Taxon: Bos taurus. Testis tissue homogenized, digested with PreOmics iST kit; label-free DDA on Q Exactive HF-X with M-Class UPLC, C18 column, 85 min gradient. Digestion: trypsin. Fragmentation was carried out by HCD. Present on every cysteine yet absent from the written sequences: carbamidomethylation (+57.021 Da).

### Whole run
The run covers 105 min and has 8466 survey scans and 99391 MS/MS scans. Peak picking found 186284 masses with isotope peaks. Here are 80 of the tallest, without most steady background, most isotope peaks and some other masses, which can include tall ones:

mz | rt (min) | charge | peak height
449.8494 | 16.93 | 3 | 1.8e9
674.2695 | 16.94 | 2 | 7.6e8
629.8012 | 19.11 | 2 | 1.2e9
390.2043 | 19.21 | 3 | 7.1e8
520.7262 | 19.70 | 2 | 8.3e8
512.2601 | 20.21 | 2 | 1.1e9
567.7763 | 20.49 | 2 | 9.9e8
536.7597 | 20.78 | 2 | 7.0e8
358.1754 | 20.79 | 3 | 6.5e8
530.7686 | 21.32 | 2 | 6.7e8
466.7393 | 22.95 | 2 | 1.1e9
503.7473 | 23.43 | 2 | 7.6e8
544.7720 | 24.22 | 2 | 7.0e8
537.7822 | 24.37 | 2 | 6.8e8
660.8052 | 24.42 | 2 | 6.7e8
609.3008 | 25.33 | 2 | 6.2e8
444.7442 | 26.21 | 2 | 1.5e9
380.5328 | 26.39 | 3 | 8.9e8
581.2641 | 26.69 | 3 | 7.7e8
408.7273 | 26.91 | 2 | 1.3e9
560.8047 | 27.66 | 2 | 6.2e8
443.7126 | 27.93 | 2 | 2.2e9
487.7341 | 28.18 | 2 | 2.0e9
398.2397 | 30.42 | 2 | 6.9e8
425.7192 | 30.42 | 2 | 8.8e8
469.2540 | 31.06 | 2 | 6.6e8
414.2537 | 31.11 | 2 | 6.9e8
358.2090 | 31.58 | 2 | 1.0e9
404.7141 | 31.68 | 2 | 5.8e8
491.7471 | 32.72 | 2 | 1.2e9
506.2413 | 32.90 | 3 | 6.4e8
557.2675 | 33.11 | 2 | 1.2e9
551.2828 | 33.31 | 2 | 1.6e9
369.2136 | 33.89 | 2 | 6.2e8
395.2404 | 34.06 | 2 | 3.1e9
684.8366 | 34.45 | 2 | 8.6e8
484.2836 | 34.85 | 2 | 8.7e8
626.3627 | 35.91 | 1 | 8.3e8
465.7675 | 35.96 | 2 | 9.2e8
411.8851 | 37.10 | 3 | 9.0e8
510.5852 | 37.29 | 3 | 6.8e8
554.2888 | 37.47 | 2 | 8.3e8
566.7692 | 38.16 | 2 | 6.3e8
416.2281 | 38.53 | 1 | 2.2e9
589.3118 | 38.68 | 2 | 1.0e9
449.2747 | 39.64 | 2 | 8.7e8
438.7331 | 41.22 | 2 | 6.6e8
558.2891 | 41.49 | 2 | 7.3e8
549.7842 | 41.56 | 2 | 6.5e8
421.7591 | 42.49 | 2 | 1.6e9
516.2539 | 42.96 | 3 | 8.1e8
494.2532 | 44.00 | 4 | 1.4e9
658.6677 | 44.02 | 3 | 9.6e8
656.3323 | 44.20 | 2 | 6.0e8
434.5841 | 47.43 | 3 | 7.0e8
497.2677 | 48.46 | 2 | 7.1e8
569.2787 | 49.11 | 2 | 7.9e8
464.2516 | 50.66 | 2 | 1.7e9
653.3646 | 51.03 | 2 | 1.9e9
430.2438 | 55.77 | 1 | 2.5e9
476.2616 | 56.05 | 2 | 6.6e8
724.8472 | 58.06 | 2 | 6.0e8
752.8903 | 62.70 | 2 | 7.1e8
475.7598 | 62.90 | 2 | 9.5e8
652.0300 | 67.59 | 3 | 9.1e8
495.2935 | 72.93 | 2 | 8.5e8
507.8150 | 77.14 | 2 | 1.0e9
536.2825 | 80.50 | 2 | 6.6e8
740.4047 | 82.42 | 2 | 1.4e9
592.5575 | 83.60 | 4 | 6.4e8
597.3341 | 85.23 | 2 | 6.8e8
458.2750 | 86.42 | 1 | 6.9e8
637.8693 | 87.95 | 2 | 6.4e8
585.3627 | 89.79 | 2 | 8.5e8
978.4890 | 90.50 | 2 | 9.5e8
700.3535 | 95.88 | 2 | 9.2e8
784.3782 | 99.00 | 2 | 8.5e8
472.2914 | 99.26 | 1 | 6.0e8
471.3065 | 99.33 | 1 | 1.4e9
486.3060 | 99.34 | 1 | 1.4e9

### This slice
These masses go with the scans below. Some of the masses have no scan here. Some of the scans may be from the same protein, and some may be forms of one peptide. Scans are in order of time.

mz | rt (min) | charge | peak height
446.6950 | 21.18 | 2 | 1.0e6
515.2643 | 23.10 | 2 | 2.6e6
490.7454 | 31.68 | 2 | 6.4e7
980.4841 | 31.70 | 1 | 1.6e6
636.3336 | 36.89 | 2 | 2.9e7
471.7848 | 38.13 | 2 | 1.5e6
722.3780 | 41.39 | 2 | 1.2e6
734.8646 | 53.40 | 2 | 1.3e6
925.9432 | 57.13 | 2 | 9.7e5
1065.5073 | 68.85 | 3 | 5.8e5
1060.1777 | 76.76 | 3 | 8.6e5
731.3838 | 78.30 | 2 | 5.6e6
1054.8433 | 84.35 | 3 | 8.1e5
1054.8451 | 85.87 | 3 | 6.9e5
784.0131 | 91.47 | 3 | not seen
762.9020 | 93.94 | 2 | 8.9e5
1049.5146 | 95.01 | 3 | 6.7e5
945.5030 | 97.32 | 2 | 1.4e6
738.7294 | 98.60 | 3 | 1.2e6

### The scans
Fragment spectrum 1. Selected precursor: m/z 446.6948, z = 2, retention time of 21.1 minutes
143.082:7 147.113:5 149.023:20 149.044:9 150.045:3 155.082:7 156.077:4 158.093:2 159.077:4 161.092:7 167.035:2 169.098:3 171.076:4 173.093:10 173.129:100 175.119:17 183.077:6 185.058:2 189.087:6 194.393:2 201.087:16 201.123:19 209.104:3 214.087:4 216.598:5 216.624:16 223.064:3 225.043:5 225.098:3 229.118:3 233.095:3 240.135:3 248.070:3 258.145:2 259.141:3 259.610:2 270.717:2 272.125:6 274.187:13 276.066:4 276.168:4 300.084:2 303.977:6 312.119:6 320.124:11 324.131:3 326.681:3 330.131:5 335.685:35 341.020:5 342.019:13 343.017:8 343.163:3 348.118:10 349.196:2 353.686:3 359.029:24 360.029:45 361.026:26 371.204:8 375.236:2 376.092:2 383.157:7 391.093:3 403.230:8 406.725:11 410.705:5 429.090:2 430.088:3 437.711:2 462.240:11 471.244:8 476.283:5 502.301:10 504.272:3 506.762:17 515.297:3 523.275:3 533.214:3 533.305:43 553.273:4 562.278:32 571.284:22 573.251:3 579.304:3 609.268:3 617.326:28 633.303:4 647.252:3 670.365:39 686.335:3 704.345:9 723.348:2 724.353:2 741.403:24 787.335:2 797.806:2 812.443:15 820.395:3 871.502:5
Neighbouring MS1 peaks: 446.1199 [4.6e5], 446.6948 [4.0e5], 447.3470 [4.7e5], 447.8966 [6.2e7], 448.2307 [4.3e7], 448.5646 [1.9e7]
Explained peaks: 158.093 [y1-NH3], 175.119 [y1], 248.070 [a2], 274.187 [y2], 276.066 [b2], 391.093 [b3], 403.230 [y3], 502.301 [y4], 617.326 [y5]
Call: DCDVEVR
Reliability: 90%
Other possibilities: none in contention
From: Bis(5'-nucleosyl)-tetraphosphatase [asymmetrical] (NUDT2, Q29RJ1)

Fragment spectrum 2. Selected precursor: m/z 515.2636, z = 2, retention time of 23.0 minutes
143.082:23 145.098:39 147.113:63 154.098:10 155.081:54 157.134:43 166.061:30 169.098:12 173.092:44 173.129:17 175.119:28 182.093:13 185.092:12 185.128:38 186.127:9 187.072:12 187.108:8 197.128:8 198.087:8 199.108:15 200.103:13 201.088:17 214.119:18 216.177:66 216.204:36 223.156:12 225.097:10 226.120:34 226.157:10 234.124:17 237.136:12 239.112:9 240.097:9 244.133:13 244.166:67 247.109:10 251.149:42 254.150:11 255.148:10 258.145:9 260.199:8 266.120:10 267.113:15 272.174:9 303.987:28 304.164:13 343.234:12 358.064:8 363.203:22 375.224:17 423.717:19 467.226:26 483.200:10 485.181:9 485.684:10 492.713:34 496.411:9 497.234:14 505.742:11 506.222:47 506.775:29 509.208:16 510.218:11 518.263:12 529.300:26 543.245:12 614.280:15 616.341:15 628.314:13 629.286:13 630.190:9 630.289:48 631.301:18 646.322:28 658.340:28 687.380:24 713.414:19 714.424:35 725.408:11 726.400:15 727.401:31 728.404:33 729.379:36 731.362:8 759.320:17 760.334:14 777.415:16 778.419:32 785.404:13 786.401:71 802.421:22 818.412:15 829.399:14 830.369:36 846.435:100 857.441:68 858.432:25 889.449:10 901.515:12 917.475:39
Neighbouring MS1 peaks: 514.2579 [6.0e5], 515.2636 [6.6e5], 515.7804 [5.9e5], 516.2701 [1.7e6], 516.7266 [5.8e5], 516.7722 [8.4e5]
Explained peaks: 145.098 [a2], 147.113 [y1], 155.081 [b2-H2O], 173.092 [b2], 200.103 [internal-AGA], 226.120 [b3-H2O], 226.157 [y2-H2O], 244.133 [b3], 244.166 [y2], 343.234 [y3], 529.300 [y5], 658.340 [y6], 729.379 [y7], 786.401 [y8], 857.441 [y9]
Call: ATAGAEADVPK
Reliability: 99%
Other possibilities: none in contention
From: MICAL-like protein 1 (MICALL1, E1BBG2)

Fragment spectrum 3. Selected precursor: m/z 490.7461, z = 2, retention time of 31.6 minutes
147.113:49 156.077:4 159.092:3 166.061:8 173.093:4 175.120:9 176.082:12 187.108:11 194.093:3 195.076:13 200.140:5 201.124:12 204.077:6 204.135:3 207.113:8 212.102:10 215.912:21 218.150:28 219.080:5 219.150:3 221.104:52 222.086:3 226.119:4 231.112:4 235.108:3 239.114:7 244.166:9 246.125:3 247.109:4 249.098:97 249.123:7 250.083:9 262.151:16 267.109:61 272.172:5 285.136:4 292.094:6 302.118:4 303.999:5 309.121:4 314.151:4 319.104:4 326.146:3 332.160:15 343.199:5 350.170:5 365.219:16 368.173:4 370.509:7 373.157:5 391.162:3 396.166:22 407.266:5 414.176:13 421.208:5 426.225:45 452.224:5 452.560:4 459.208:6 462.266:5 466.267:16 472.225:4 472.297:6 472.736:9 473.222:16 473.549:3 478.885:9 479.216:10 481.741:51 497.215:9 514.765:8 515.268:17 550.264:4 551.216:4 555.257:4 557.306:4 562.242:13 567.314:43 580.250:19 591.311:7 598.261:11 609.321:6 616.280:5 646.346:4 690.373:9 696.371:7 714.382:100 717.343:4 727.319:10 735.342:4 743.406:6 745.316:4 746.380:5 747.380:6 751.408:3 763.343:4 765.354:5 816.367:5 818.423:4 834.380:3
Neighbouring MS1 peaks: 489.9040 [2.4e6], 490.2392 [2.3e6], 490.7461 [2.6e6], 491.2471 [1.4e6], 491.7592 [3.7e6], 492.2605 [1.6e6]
Explained peaks: 147.113 [y1], 200.140 [y2-H2O], 201.124 [y2-NH3], 218.150 [y2], 231.112 [internal-FT-H2O], 239.114 [a2], 249.098 [b2-H2O], 249.123 [internal-FT], 267.109 [b2], 285.136 [internal-HF], 332.160 [internal-FTT-H2O], 350.170 [internal-FTT], 365.219 [y3], 396.166 [b3-H2O], 414.176 [b3], 421.208 [internal-TTFA], 426.225 [y7++], 466.267 [y4], 481.741 [precursor-H2O++], 497.215 [b4-H2O], 567.314 [y5], 598.261 [b5-H2O], 616.280 [b5], 696.371 [y6-H2O], 714.382 [y6], 735.342 [a6], 763.343 [b6], 816.367 [b7-H2O], 834.380 [b7]
Call: EHFTTFAK
Reliability: 99%
Other possibilities: none in contention
From: Prostaglandin-H2 D-isomerase (PTGDS, O02853)
Apparently also in the isolation window: NPNNPNAHSDFLK (3+, m/z 489.90): 212.102 [b2], 326.146 [b3], 407.266 [y3], 609.321 [y5], 746.380 [y6]

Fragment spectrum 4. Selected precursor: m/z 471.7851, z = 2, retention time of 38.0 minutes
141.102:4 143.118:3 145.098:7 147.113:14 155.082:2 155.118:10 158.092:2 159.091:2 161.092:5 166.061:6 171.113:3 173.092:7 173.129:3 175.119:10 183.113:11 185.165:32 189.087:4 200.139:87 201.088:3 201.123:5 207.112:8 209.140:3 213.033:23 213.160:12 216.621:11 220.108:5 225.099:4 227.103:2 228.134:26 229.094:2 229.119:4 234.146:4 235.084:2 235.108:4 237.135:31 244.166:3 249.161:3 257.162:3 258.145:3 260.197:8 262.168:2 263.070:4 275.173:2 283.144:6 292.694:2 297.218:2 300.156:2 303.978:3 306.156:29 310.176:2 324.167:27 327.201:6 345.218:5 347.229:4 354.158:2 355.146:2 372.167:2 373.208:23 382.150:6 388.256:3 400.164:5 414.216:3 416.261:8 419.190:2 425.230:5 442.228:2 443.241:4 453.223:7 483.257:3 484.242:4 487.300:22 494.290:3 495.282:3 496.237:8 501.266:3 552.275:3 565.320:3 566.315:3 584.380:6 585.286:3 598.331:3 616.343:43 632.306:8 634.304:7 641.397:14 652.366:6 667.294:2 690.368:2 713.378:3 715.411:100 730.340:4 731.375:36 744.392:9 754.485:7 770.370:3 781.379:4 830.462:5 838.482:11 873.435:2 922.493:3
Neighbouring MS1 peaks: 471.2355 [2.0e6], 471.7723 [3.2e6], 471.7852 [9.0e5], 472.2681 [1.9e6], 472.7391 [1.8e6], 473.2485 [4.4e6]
Explained peaks: 147.113 [y1], 161.092 [a2], 189.087 [b2], 244.166 [y4++], 257.162 [y2-H2O], 258.145 [y2-NH3], 275.173 [y2], 292.694 [y5++], 388.256 [y3], 584.380 [y5], 641.397 [y6], 754.485 [y7]
Call: TSIGPVIQK
Reliability: 90%
Other possibilities: none in contention
From: NADPH-dependent 3-demethoxyubiquinone 3-hydroxylase, mitochondrial (COQ7, Q2TBW2)
Apparently also in the isolation window: LVVMQPEK (2+, m/z 472.27): 213.160 [b2], 373.208 [y3], 501.266 [y4], 632.306 [y5], 731.375 [y6]

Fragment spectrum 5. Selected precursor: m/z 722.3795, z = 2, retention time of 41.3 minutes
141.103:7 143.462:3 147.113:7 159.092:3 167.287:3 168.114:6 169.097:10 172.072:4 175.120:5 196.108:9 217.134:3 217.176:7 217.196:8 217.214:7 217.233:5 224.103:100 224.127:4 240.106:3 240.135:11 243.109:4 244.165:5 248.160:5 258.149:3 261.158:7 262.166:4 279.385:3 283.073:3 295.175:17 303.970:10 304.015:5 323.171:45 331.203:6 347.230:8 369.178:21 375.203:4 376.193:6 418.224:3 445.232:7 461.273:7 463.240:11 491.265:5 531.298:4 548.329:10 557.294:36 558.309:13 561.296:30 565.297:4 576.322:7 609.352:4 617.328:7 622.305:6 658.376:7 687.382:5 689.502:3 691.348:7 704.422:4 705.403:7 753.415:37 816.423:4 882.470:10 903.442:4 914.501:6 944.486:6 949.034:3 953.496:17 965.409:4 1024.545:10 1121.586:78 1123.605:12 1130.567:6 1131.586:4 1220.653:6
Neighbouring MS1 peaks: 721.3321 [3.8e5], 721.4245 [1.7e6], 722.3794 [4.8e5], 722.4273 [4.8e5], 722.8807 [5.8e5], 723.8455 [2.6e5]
Explained peaks: 141.103 [a2], 147.113 [y1], 169.097 [b2], 244.165 [y2], 295.175 [a4], 323.171 [b4], 491.265 [b6], 561.296 [y5], 953.496 [y9], 1024.545 [y10], 1121.586 [y11]
Call: PAPGPAPTPPESTPK
Reliability: 98%
Other possibilities: none in contention
From: MICAL-like protein 1 (MICALL1, E1BBG2)

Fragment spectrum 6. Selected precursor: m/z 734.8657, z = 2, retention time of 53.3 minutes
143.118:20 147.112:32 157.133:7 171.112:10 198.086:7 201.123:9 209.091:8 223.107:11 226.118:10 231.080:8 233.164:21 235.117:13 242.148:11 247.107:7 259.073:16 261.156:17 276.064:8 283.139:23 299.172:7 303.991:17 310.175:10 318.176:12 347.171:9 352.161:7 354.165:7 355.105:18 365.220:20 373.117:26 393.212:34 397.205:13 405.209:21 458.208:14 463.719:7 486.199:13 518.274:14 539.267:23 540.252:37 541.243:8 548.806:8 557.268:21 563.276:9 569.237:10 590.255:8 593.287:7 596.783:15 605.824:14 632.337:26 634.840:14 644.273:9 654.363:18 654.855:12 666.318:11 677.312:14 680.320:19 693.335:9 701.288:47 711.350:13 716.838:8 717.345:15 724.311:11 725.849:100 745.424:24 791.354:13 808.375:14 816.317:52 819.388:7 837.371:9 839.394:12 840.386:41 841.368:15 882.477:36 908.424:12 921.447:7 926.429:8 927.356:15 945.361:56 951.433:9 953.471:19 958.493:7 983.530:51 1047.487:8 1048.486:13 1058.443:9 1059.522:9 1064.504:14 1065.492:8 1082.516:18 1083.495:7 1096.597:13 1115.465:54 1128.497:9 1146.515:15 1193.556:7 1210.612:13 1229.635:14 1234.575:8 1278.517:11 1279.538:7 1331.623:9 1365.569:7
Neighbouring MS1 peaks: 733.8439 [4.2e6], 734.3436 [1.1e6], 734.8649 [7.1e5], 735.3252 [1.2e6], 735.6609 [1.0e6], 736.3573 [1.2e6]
Explained peaks: 147.112 [y1], 261.156 [y2], 318.176 [y3], 355.105 [b3-H2O], 373.117 [b3], 405.209 [y4], 458.208 [a4], 486.199 [b4], 548.806 [y10++], 569.237 [b5-H2O], 632.337 [y6], 654.855 [y12++], 724.311 [b6], 725.849 [precursor-H2O++], 745.424 [y7], 819.388 [b7-H2O], 882.477 [y8], 951.433 [b8], 983.530 [y9], 1047.487 [b9-NH3], 1064.504 [b9], 1096.597 [y10]
Call: CPN(+0.98)LTHLNLSGNK
Reliability: 40%
Other possibilities: none of these, probability 60%
From: Acidic leucine-rich nuclear phosphoprotein 32 family member A (ANP32A, P51122), if the peptide is right

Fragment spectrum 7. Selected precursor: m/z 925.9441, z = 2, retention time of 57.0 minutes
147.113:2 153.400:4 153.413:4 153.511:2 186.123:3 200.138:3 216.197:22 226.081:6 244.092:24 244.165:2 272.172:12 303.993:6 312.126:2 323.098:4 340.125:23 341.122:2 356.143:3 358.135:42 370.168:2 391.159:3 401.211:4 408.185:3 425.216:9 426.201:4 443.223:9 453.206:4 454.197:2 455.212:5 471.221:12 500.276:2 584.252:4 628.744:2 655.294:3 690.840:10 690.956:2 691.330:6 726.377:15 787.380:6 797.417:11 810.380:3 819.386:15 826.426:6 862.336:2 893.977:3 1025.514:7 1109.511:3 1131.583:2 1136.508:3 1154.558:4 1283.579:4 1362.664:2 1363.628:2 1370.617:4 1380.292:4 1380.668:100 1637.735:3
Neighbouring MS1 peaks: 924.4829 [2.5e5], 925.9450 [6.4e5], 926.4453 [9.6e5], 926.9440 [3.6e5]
Explained peaks: 226.081 [b2-H2O], 244.092 [b2], 272.172 [y2], 340.125 [b3-H2O], 356.143 [internal-PEE], 358.135 [b3], 401.211 [y3], 443.223 [a4], 453.206 [b4-H2O], 454.197 [b4-NH3], 455.212 [y8-NH3++], 471.221 [b4], 500.276 [y4], 584.252 [internal-PEEVE], 655.294 [internal-PEEVEA], 690.840 [y12++], 726.377 [y6], 797.417 [y7], 1025.514 [y9], 1154.558 [y10], 1362.664 [y12-H2O], 1363.628 [y12-NH3], 1380.668 [y12]
Call: ENNIPEEVEAPEVEPR
Reliability: 99%
Other possibilities: none in contention
From: mRNA (2'-O-methyladenosine-N(6)-)-methyltransferase (PCIF1, F1MJ19)

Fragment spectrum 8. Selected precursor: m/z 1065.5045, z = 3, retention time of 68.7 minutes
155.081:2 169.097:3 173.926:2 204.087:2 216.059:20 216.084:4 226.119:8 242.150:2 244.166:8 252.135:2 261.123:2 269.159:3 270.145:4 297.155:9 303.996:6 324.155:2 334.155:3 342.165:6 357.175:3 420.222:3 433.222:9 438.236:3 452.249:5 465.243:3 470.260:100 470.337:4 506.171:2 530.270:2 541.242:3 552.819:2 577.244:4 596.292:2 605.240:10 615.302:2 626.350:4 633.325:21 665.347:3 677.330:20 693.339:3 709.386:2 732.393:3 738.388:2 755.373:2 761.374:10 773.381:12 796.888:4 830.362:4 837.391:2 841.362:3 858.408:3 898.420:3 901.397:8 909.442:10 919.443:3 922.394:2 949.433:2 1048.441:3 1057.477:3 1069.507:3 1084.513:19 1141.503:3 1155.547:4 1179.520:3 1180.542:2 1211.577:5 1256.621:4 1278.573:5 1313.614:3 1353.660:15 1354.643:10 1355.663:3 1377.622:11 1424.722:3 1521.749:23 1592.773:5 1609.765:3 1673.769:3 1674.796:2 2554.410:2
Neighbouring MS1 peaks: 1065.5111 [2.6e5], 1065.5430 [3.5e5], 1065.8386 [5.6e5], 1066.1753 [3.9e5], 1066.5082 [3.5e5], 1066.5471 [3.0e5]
Explained peaks: 226.119 [internal-PGA], 242.150 [b2], 244.166 [y2], 252.135 [internal-APT-H2O], 270.145 [internal-APT], 297.155 [internal-PGAA], 357.175 [b3], 438.236 [b4-H2O], 465.243 [internal-PGAAPA], 506.171 [internal-PMGGM(+31.99)], 605.240 [internal-PMGGM(+31.99)V], 626.350 [b6], 677.330 [y13++], 709.386 [b7-CH4SO], 755.373 [b7-H2O], 761.374 [y15++], 773.381 [b7], 796.888 [y16++], 858.408 [y8], 909.442 [y19++], 1084.513 [y10], 1155.547 [y11], 1211.577 [y25++], 1256.621 [y12], 1278.573 [b12], 1313.614 [b13-CH4SO], 1353.660 [y13], 1377.622 [b13], 1521.749 [y15], 1592.773 [y16], 1609.765 [b17-CH4SO], 1673.769 [b17]
Call: IQDVGLM(+15.99)PMGGM(+31.99)VPGAAPAPTAPEAAEEDVPK
Reliability: 25%
Other possibilities: IQDVGLM(+15.99)PM(+31.99)GGMVPGAAPAPTAPEAAEEDVPK, probability 15%; none of these, probability 60%
From: Large ribosomal subunit protein bL12m (MRPL12, Q7YR75), if the peptide is right

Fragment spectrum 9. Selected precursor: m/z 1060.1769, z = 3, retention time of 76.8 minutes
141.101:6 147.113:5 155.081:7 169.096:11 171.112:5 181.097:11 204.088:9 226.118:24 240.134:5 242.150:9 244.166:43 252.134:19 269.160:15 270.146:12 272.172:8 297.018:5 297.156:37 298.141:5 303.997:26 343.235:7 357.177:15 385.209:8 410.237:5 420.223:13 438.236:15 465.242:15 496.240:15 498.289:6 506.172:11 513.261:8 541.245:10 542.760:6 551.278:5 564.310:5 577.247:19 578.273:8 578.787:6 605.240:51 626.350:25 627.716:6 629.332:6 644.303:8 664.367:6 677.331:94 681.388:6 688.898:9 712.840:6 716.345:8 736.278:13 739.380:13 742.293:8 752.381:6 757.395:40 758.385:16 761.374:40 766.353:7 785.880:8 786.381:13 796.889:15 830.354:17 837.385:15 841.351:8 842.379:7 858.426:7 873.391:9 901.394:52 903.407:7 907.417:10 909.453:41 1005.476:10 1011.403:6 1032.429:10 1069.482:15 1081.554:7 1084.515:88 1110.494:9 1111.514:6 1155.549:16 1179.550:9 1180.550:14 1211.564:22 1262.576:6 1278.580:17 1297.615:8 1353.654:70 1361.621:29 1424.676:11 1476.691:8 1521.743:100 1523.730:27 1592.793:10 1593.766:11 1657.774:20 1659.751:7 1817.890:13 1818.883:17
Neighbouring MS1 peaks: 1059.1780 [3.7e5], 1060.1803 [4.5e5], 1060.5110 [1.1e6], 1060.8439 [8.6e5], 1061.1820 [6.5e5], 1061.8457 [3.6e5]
Explained peaks: 141.101 [internal-AP-CO], 147.113 [y1], 155.081 [internal-PG], 169.096 [internal-AP], 171.112 [internal-GL], 226.118 [internal-PGA], 240.134 [internal-AAP], 242.150 [b2], 244.166 [y2], 252.134 [internal-APT-H2O], 270.146 [internal-APT], 297.156 [internal-PGAA], 298.141 [internal-APE], 343.235 [y3], 357.177 [b3], 385.209 [internal-DVGL], 438.236 [b4-H2O], 465.242 [internal-PGAAPA], 496.240 [b5-NH3], 506.172 [internal-PM(+15.99)GGM(+15.99)], 513.261 [b5], 542.760 [y10++], 578.273 [y11++], 605.240 [internal-PM(+15.99)GGM(+15.99)V], 626.350 [b6], 677.331 [y13++], 712.840 [y14++], 716.345 [y6], 739.380 [b7-H2O], 752.381 [y15-H2O++], 757.395 [b7], 761.374 [y15++], 796.889 [y16++], 858.426 [y8], 909.453 [y19++], 1084.515 [y10], 1155.549 [y11], 1211.564 [y25++], 1262.576 [b12], 1353.654 [y13], 1361.621 [b13], 1424.676 [y14], 1521.743 [y15], 1592.793 [y16], 1593.766 [b17-CH4SO], 1657.774 [b17], 1817.890 [y19], 1818.883 [y19 isotope]
Call: IQDVGLMPM(+15.99)GGM(+15.99)VPGAAPAPTAPEAAEEDVPK
Reliability: 99%
Other possibilities: none in contention
From: Large ribosomal subunit protein bL12m (MRPL12, Q7YR75)

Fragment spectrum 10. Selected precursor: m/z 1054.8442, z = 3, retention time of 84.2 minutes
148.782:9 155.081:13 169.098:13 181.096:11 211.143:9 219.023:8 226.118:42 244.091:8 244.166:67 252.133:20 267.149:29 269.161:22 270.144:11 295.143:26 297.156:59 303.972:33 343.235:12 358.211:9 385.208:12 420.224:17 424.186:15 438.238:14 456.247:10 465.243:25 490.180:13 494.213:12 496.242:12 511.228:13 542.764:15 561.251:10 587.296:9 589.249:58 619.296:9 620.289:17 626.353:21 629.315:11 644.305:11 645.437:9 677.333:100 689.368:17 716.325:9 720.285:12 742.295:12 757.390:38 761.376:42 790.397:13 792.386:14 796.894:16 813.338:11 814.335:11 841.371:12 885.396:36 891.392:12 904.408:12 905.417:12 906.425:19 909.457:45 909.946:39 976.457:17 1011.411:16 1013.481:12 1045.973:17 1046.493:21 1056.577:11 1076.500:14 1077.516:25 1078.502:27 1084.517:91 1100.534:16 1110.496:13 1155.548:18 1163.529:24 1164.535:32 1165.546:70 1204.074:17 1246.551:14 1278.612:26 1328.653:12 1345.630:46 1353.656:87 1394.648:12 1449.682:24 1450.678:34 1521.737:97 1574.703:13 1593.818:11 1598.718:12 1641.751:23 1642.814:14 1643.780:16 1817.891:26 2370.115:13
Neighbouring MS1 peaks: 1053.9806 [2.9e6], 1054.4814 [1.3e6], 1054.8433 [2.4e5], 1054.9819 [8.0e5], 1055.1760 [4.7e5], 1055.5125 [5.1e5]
Compared with scan 9, the neutral mass is about 16.00 Da lighter. The peaks in common include scan 9's y11, y13, y13++, y15, y15++, y16++, y19 and y19++. Moved by the same mass: that scan's b12 to 1246.551, b13 to 1345.630.
Explained peaks: 226.118 [internal-PGA], 244.166 [y2], 252.133 [internal-APT-H2O], 270.144 [internal-APT], 297.156 [internal-PGAA], 343.235 [y3], 385.208 [internal-DVGL], 438.238 [b4-H2O], 456.247 [b4], 465.243 [internal-PGAAPA], 490.180 [internal-PM(+15.99)GGM], 496.242 [b5-NH3], 542.764 [y10++], 587.296 [y5], 589.249 [internal-PM(+15.99)GGMV], 620.289 [y12-NH3++], 626.353 [b6], 677.333 [y13++], 757.390 [b7], 761.376 [y15++], 796.894 [y16++], 909.457 [y19++], 1084.517 [y10], 1155.548 [y11], 1246.551 [b12], 1345.630 [b13], 1353.656 [y13], 1521.737 [y15], 1817.891 [y19]
Call: IQDVGLMPM(+15.99)GGMVPGAAPAPTAPEAAEEDVPK
Reliability: 55%
Other possibilities: IQDVGLMPMGGM(+15.99)VPGAAPAPTAPEAAEEDVPK, probability 35%
From: Large ribosomal subunit protein bL12m (MRPL12, Q7YR75)

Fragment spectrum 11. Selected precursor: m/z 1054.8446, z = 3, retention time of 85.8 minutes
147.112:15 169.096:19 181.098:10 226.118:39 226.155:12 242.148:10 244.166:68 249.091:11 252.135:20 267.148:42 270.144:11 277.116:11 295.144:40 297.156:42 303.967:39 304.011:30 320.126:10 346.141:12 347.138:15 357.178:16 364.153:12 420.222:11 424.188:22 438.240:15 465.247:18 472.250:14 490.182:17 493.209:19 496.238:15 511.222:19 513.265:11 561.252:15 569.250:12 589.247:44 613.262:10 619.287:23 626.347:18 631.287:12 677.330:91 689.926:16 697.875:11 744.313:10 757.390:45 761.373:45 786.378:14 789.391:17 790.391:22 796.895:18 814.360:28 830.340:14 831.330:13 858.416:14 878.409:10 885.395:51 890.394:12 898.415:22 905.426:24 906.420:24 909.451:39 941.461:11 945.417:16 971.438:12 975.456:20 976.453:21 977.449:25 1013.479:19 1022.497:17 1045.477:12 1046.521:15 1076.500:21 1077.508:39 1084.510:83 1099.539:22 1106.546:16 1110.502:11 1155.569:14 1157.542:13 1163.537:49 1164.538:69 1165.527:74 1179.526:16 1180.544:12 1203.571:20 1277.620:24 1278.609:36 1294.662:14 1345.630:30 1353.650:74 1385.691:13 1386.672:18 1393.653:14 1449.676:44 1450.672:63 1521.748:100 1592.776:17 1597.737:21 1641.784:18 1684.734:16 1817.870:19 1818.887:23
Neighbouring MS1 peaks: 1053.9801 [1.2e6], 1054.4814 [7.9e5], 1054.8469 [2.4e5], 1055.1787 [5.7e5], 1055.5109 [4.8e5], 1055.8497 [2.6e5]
Against scan 9, the neutral mass is about 16.00 Da lighter. The peaks in common include scan 9's y13, y13++, y15, y15++, y16, y16++, y19 and y19++. Shifted by that mass, divided by the ion's charge: scan 9's b13 to 1345.630, b17 to 1641.784, y25++ to 1203.571.
Explained peaks: 147.112 [y1], 226.118 [internal-PGA], 226.155 [y2-H2O], 242.148 [b2], 244.166 [y2], 252.135 [internal-APT-H2O], 270.144 [internal-APT], 297.156 [internal-PGAA], 357.178 [b3], 438.240 [b4-H2O], 465.247 [internal-PGAAPA], 496.238 [b5-NH3], 513.265 [b5], 589.247 [internal-PMGGM(+15.99)V], 626.347 [b6], 677.330 [y13++], 757.390 [b7], 761.373 [y15++], 796.895 [y16++], 858.416 [y8], 909.451 [y19++], 1084.510 [y10], 1099.539 [b11], 1155.569 [y11], 1203.571 [y25++], 1345.630 [b13], 1353.650 [y13], 1521.748 [y15], 1592.776 [y16], 1641.784 [b17], 1817.870 [y19], 1818.887 [y19 isotope]
Call: IQDVGLMPMGGM(+15.99)VPGAAPAPTAPEAAEEDVPK
Reliability: 55%
Other possibilities: IQDVGLMPM(+15.99)GGMVPGAAPAPTAPEAAEEDVPK, probability 30%
From: Large ribosomal subunit protein bL12m (MRPL12, Q7YR75)

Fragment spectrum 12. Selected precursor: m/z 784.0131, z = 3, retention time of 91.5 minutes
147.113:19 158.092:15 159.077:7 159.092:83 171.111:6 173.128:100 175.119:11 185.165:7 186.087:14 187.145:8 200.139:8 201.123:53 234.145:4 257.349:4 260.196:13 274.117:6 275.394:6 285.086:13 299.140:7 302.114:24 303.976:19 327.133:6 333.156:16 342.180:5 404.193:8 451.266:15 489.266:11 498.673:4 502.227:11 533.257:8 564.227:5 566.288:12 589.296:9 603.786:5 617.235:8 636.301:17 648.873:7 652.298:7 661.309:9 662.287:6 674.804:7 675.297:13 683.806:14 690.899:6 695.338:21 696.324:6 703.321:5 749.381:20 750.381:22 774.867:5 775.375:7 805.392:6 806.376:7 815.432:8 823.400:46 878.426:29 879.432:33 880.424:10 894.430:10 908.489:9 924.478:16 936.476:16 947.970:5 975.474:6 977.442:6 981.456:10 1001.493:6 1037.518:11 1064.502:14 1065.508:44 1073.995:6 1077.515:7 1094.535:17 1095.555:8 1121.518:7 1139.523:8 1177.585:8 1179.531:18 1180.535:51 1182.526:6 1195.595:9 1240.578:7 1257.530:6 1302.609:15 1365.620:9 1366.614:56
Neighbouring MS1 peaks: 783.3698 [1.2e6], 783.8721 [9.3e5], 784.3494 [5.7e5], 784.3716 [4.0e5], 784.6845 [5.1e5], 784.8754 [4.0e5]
Explained peaks: 158.092 [a2], 175.119 [y1], 186.087 [b2], 333.156 [b3], 404.193 [b4], 451.266 [y3], 564.227 [b5], 566.288 [y4], 589.296 [y10-H2O++], 695.338 [y5], 805.392 [y6-H2O], 806.376 [y6-NH3], 823.400 [y6], 936.476 [y7], 1037.518 [y8], 1077.515 [y9-NH3], 1094.535 [y9], 1177.585 [y10-H2O], 1195.595 [y10]
Call: NAFACFDEEATGTIQEDYLR
Reliability: 99%
Other possibilities: none in contention
From: Myosin regulatory light polypeptide 9 (MYL9, Q5E9E2) (or a close relative)

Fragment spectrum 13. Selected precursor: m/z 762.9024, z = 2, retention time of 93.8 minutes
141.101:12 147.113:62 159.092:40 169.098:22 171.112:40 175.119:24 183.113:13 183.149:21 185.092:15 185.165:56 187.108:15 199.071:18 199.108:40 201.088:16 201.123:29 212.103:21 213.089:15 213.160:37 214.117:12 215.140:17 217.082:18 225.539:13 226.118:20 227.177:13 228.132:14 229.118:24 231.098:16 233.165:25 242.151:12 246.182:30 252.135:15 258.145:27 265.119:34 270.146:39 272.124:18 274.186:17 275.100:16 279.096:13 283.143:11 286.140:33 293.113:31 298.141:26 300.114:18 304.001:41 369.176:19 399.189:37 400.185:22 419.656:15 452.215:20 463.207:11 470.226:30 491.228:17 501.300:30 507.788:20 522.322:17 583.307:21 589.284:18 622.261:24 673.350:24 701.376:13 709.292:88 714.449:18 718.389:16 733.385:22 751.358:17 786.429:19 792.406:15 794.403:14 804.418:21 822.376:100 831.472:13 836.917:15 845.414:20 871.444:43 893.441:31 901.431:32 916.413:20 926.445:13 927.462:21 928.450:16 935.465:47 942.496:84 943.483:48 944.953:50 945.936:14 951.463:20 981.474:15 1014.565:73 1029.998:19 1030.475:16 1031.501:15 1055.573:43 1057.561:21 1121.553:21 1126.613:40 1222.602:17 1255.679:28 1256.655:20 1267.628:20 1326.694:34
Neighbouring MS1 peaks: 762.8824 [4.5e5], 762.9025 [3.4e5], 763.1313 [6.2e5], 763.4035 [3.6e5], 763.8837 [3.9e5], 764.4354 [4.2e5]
Explained peaks: 147.113 [y1], 171.112 [a2], 199.108 [b2], 242.151 [a3], 246.182 [y2], 252.135 [b3-H2O], 270.146 [b3], 272.124 [internal-AEA], 298.141 [internal-PAE], 369.176 [internal-PAEA], 399.189 [b4], 452.215 [b5-H2O], 470.226 [b5], 583.307 [b6], 942.496 [y8], 1055.573 [y9], 1126.613 [y10], 1326.694 [y12]
Call: TPAEALASFDYIVK
Reliability: 99%
Other possibilities: none in contention
From: Prostaglandin E synthase 2 (PTGES2, Q66LN0)

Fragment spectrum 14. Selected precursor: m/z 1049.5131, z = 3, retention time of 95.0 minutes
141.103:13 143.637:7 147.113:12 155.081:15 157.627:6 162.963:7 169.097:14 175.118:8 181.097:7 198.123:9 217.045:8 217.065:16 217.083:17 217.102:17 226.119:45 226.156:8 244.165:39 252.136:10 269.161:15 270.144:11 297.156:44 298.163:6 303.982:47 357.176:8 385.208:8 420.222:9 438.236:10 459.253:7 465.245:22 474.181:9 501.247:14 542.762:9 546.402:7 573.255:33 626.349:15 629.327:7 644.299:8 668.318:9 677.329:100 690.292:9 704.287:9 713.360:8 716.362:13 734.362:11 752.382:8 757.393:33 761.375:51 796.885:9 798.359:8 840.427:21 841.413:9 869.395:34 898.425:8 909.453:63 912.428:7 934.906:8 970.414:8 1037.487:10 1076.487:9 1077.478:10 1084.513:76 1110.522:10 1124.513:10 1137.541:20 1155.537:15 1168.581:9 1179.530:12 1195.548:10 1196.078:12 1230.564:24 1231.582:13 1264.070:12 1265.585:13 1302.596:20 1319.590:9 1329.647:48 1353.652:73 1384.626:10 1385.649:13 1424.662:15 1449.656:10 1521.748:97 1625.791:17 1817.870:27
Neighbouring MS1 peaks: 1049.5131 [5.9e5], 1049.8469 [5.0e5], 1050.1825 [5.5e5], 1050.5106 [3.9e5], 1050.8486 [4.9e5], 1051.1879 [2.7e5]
Compared with scan 9, the neutral mass is about 31.99 Da lighter. Recurring here: scan 9's y13, y13++, y14, y15, y15++, y16++, y19 and y19++. Shifted by that mass: that scan's b12 to 1230.564, b13 to 1329.647, b17 to 1625.791.
Explained peaks: 141.103 [internal-AP-CO], 147.113 [y1], 155.081 [internal-PG], 169.097 [internal-AP], 226.119 [internal-PGA], 226.156 [y2-H2O], 244.165 [y2], 252.136 [internal-APT-H2O], 270.144 [internal-APT], 297.156 [internal-PGAA], 357.176 [b3], 385.208 [internal-DVGL], 438.236 [b4-H2O], 465.245 [internal-PGAAPA], 474.181 [internal-PMGGM], 542.762 [y10++], 573.255 [internal-PMGGMV], 626.349 [b6], 668.318 [y13-H2O++], 677.329 [y13++], 752.382 [y15-H2O++], 757.393 [b7], 761.375 [y15++], 796.885 [y16++], 909.453 [y19++], 1084.513 [y10], 1137.541 [y11-H2O], 1155.537 [y11], 1230.564 [b12], 1329.647 [b13], 1353.652 [y13], 1424.662 [y14], 1521.748 [y15], 1625.791 [b17], 1817.870 [y19]
Call: IQDVGLMPMGGMVPGAAPAPTAPEAAEEDVPK
Reliability: 90%
Other possibilities: none in contention
From: Large ribosomal subunit protein bL12m (MRPL12, Q7YR75)

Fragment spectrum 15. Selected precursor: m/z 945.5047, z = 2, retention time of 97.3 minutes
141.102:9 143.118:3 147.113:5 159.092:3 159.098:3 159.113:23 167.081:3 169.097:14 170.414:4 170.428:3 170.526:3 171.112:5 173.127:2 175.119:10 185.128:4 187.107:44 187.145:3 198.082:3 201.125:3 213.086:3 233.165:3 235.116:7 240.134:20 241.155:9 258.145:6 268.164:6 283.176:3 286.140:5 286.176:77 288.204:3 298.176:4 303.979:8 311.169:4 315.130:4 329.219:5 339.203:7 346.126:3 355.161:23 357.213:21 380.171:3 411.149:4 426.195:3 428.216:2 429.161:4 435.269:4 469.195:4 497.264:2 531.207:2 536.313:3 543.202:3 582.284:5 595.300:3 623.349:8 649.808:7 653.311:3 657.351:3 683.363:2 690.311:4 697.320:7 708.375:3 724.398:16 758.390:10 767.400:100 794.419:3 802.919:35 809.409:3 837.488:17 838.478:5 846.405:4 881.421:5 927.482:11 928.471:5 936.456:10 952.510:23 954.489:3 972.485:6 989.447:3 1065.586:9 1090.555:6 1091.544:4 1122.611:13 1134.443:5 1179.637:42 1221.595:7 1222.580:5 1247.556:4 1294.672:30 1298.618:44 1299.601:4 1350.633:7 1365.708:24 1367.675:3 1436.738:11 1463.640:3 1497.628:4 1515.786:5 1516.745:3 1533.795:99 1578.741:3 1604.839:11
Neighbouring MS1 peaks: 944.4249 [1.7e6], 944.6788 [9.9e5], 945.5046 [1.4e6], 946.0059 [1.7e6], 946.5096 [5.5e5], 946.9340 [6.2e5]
Explained peaks: 143.118 [internal-VA-CO], 159.113 [a2], 169.097 [b2-H2O], 171.112 [internal-VA], 175.119 [y1], 187.107 [b2], 240.134 [internal-APA], 268.164 [b3-H2O], 286.140 [internal-GLN(+0.98)], 286.176 [b3], 288.204 [y2], 311.169 [internal-APAA], 315.130 [internal-AADG], 329.219 [a4], 339.203 [b4-H2O], 355.161 [internal-PAAD], 357.213 [b4], 435.269 [y3], 536.313 [y4], 623.349 [y5], 683.363 [y13++], 724.398 [y6], 758.390 [y15-H2O++], 767.400 [y15++], 794.419 [y16-NH3++], 802.919 [y16++], 837.488 [y7], 952.510 [y8], 1065.586 [y9], 1122.611 [y10], 1179.637 [y11], 1294.672 [y12], 1365.708 [y13], 1436.738 [y14], 1515.786 [y15-H2O], 1516.745 [y15-NH3], 1533.795 [y15], 1604.839 [y16]
Call: SVVAPAADGGLN(+0.98)LTSTFLR
Reliability: 99%
Other possibilities: none in contention
From: Prostaglandin-H2 D-isomerase (PTGDS, O02853)

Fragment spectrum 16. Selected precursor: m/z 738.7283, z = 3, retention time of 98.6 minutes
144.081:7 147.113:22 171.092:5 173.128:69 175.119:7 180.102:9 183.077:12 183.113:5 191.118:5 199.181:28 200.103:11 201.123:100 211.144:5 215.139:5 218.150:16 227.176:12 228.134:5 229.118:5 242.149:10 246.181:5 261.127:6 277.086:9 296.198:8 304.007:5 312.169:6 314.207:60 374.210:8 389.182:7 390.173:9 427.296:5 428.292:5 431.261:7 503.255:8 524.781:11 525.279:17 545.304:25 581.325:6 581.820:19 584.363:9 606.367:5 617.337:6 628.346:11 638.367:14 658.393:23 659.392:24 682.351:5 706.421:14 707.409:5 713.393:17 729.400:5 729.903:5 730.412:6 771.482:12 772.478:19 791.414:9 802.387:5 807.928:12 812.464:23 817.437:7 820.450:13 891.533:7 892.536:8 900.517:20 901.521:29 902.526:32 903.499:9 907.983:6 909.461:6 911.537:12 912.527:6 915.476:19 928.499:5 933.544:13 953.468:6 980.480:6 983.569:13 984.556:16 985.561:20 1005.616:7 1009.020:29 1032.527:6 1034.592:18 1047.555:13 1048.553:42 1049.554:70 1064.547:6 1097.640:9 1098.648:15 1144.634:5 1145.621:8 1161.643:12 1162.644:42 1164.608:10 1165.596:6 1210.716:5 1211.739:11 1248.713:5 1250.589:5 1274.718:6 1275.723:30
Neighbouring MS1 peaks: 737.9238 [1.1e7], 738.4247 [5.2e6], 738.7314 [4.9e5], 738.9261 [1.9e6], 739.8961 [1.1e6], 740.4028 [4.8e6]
Explained peaks: 175.119 [y1], 191.118 [a2], 713.393 [y6], 802.387 [b7], 812.464 [y7], 911.537 [y8], 915.476 [b8]
Call: AFLDFHALPYQVVEVNPVR
Reliability: 75%
Other possibilities: none of these, probability 25%
From: Prostaglandin E synthase 2 (PTGES2, Q66LN0), if the peptide is right

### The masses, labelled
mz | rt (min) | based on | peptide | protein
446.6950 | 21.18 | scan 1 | DCDVEVR | NUDT2
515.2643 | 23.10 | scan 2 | ATAGAEADVPK | MICALL1
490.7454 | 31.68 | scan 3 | EHFTTFAK | PTGDS
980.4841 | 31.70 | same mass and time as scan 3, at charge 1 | EHFTTFAK | PTGDS
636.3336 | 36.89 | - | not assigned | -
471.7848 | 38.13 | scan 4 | TSIGPVIQK | COQ7
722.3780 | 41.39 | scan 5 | PAPGPAPTPPESTPK | MICALL1
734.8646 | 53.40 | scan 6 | CPN(+0.98)LTHLNLSGNK (only a guess) | ANP32A, if the peptide is right
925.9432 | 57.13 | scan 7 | ENNIPEEVEAPEVEPR | PCIF1
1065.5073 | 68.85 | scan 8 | IQDVGLM(+15.99)PMGGM(+31.99)VPGAAPAPTAPEAAEEDVPK (only a guess) | MRPL12, if the peptide is right
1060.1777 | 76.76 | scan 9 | IQDVGLMPM(+15.99)GGM(+15.99)VPGAAPAPTAPEAAEEDVPK | MRPL12
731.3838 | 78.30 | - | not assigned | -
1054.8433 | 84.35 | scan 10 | IQDVGLMPM(+15.99)GGMVPGAAPAPTAPEAAEEDVPK (site uncertain) | MRPL12
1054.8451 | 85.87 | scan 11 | IQDVGLMPMGGM(+15.99)VPGAAPAPTAPEAAEEDVPK (site uncertain) | MRPL12
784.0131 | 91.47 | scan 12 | NAFACFDEEATGTIQEDYLR | MYL9 (or a close relative)
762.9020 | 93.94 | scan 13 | TPAEALASFDYIVK | PTGES2
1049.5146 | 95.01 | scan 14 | IQDVGLMPMGGMVPGAAPAPTAPEAAEEDVPK | MRPL12
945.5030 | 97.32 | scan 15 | SVVAPAADGGLN(+0.98)LTSTFLR | PTGDS
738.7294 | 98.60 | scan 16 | AFLDFHALPYQVVEVNPVR (uncertain) | PTGES2, if the peptide is right

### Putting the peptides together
- Scans 2 and 5: 2 peptides of MICAL-like protein 1 (MICALL1, E1BBG2). These scans cover residues 258-268 and 434-448 of its 853 residues.
- Scans 3 and 15: 2 peptides of Prostaglandin-H2 D-isomerase (PTGDS, O02853). These scans cover residues 67-85 and 161-168 of its 191 residues.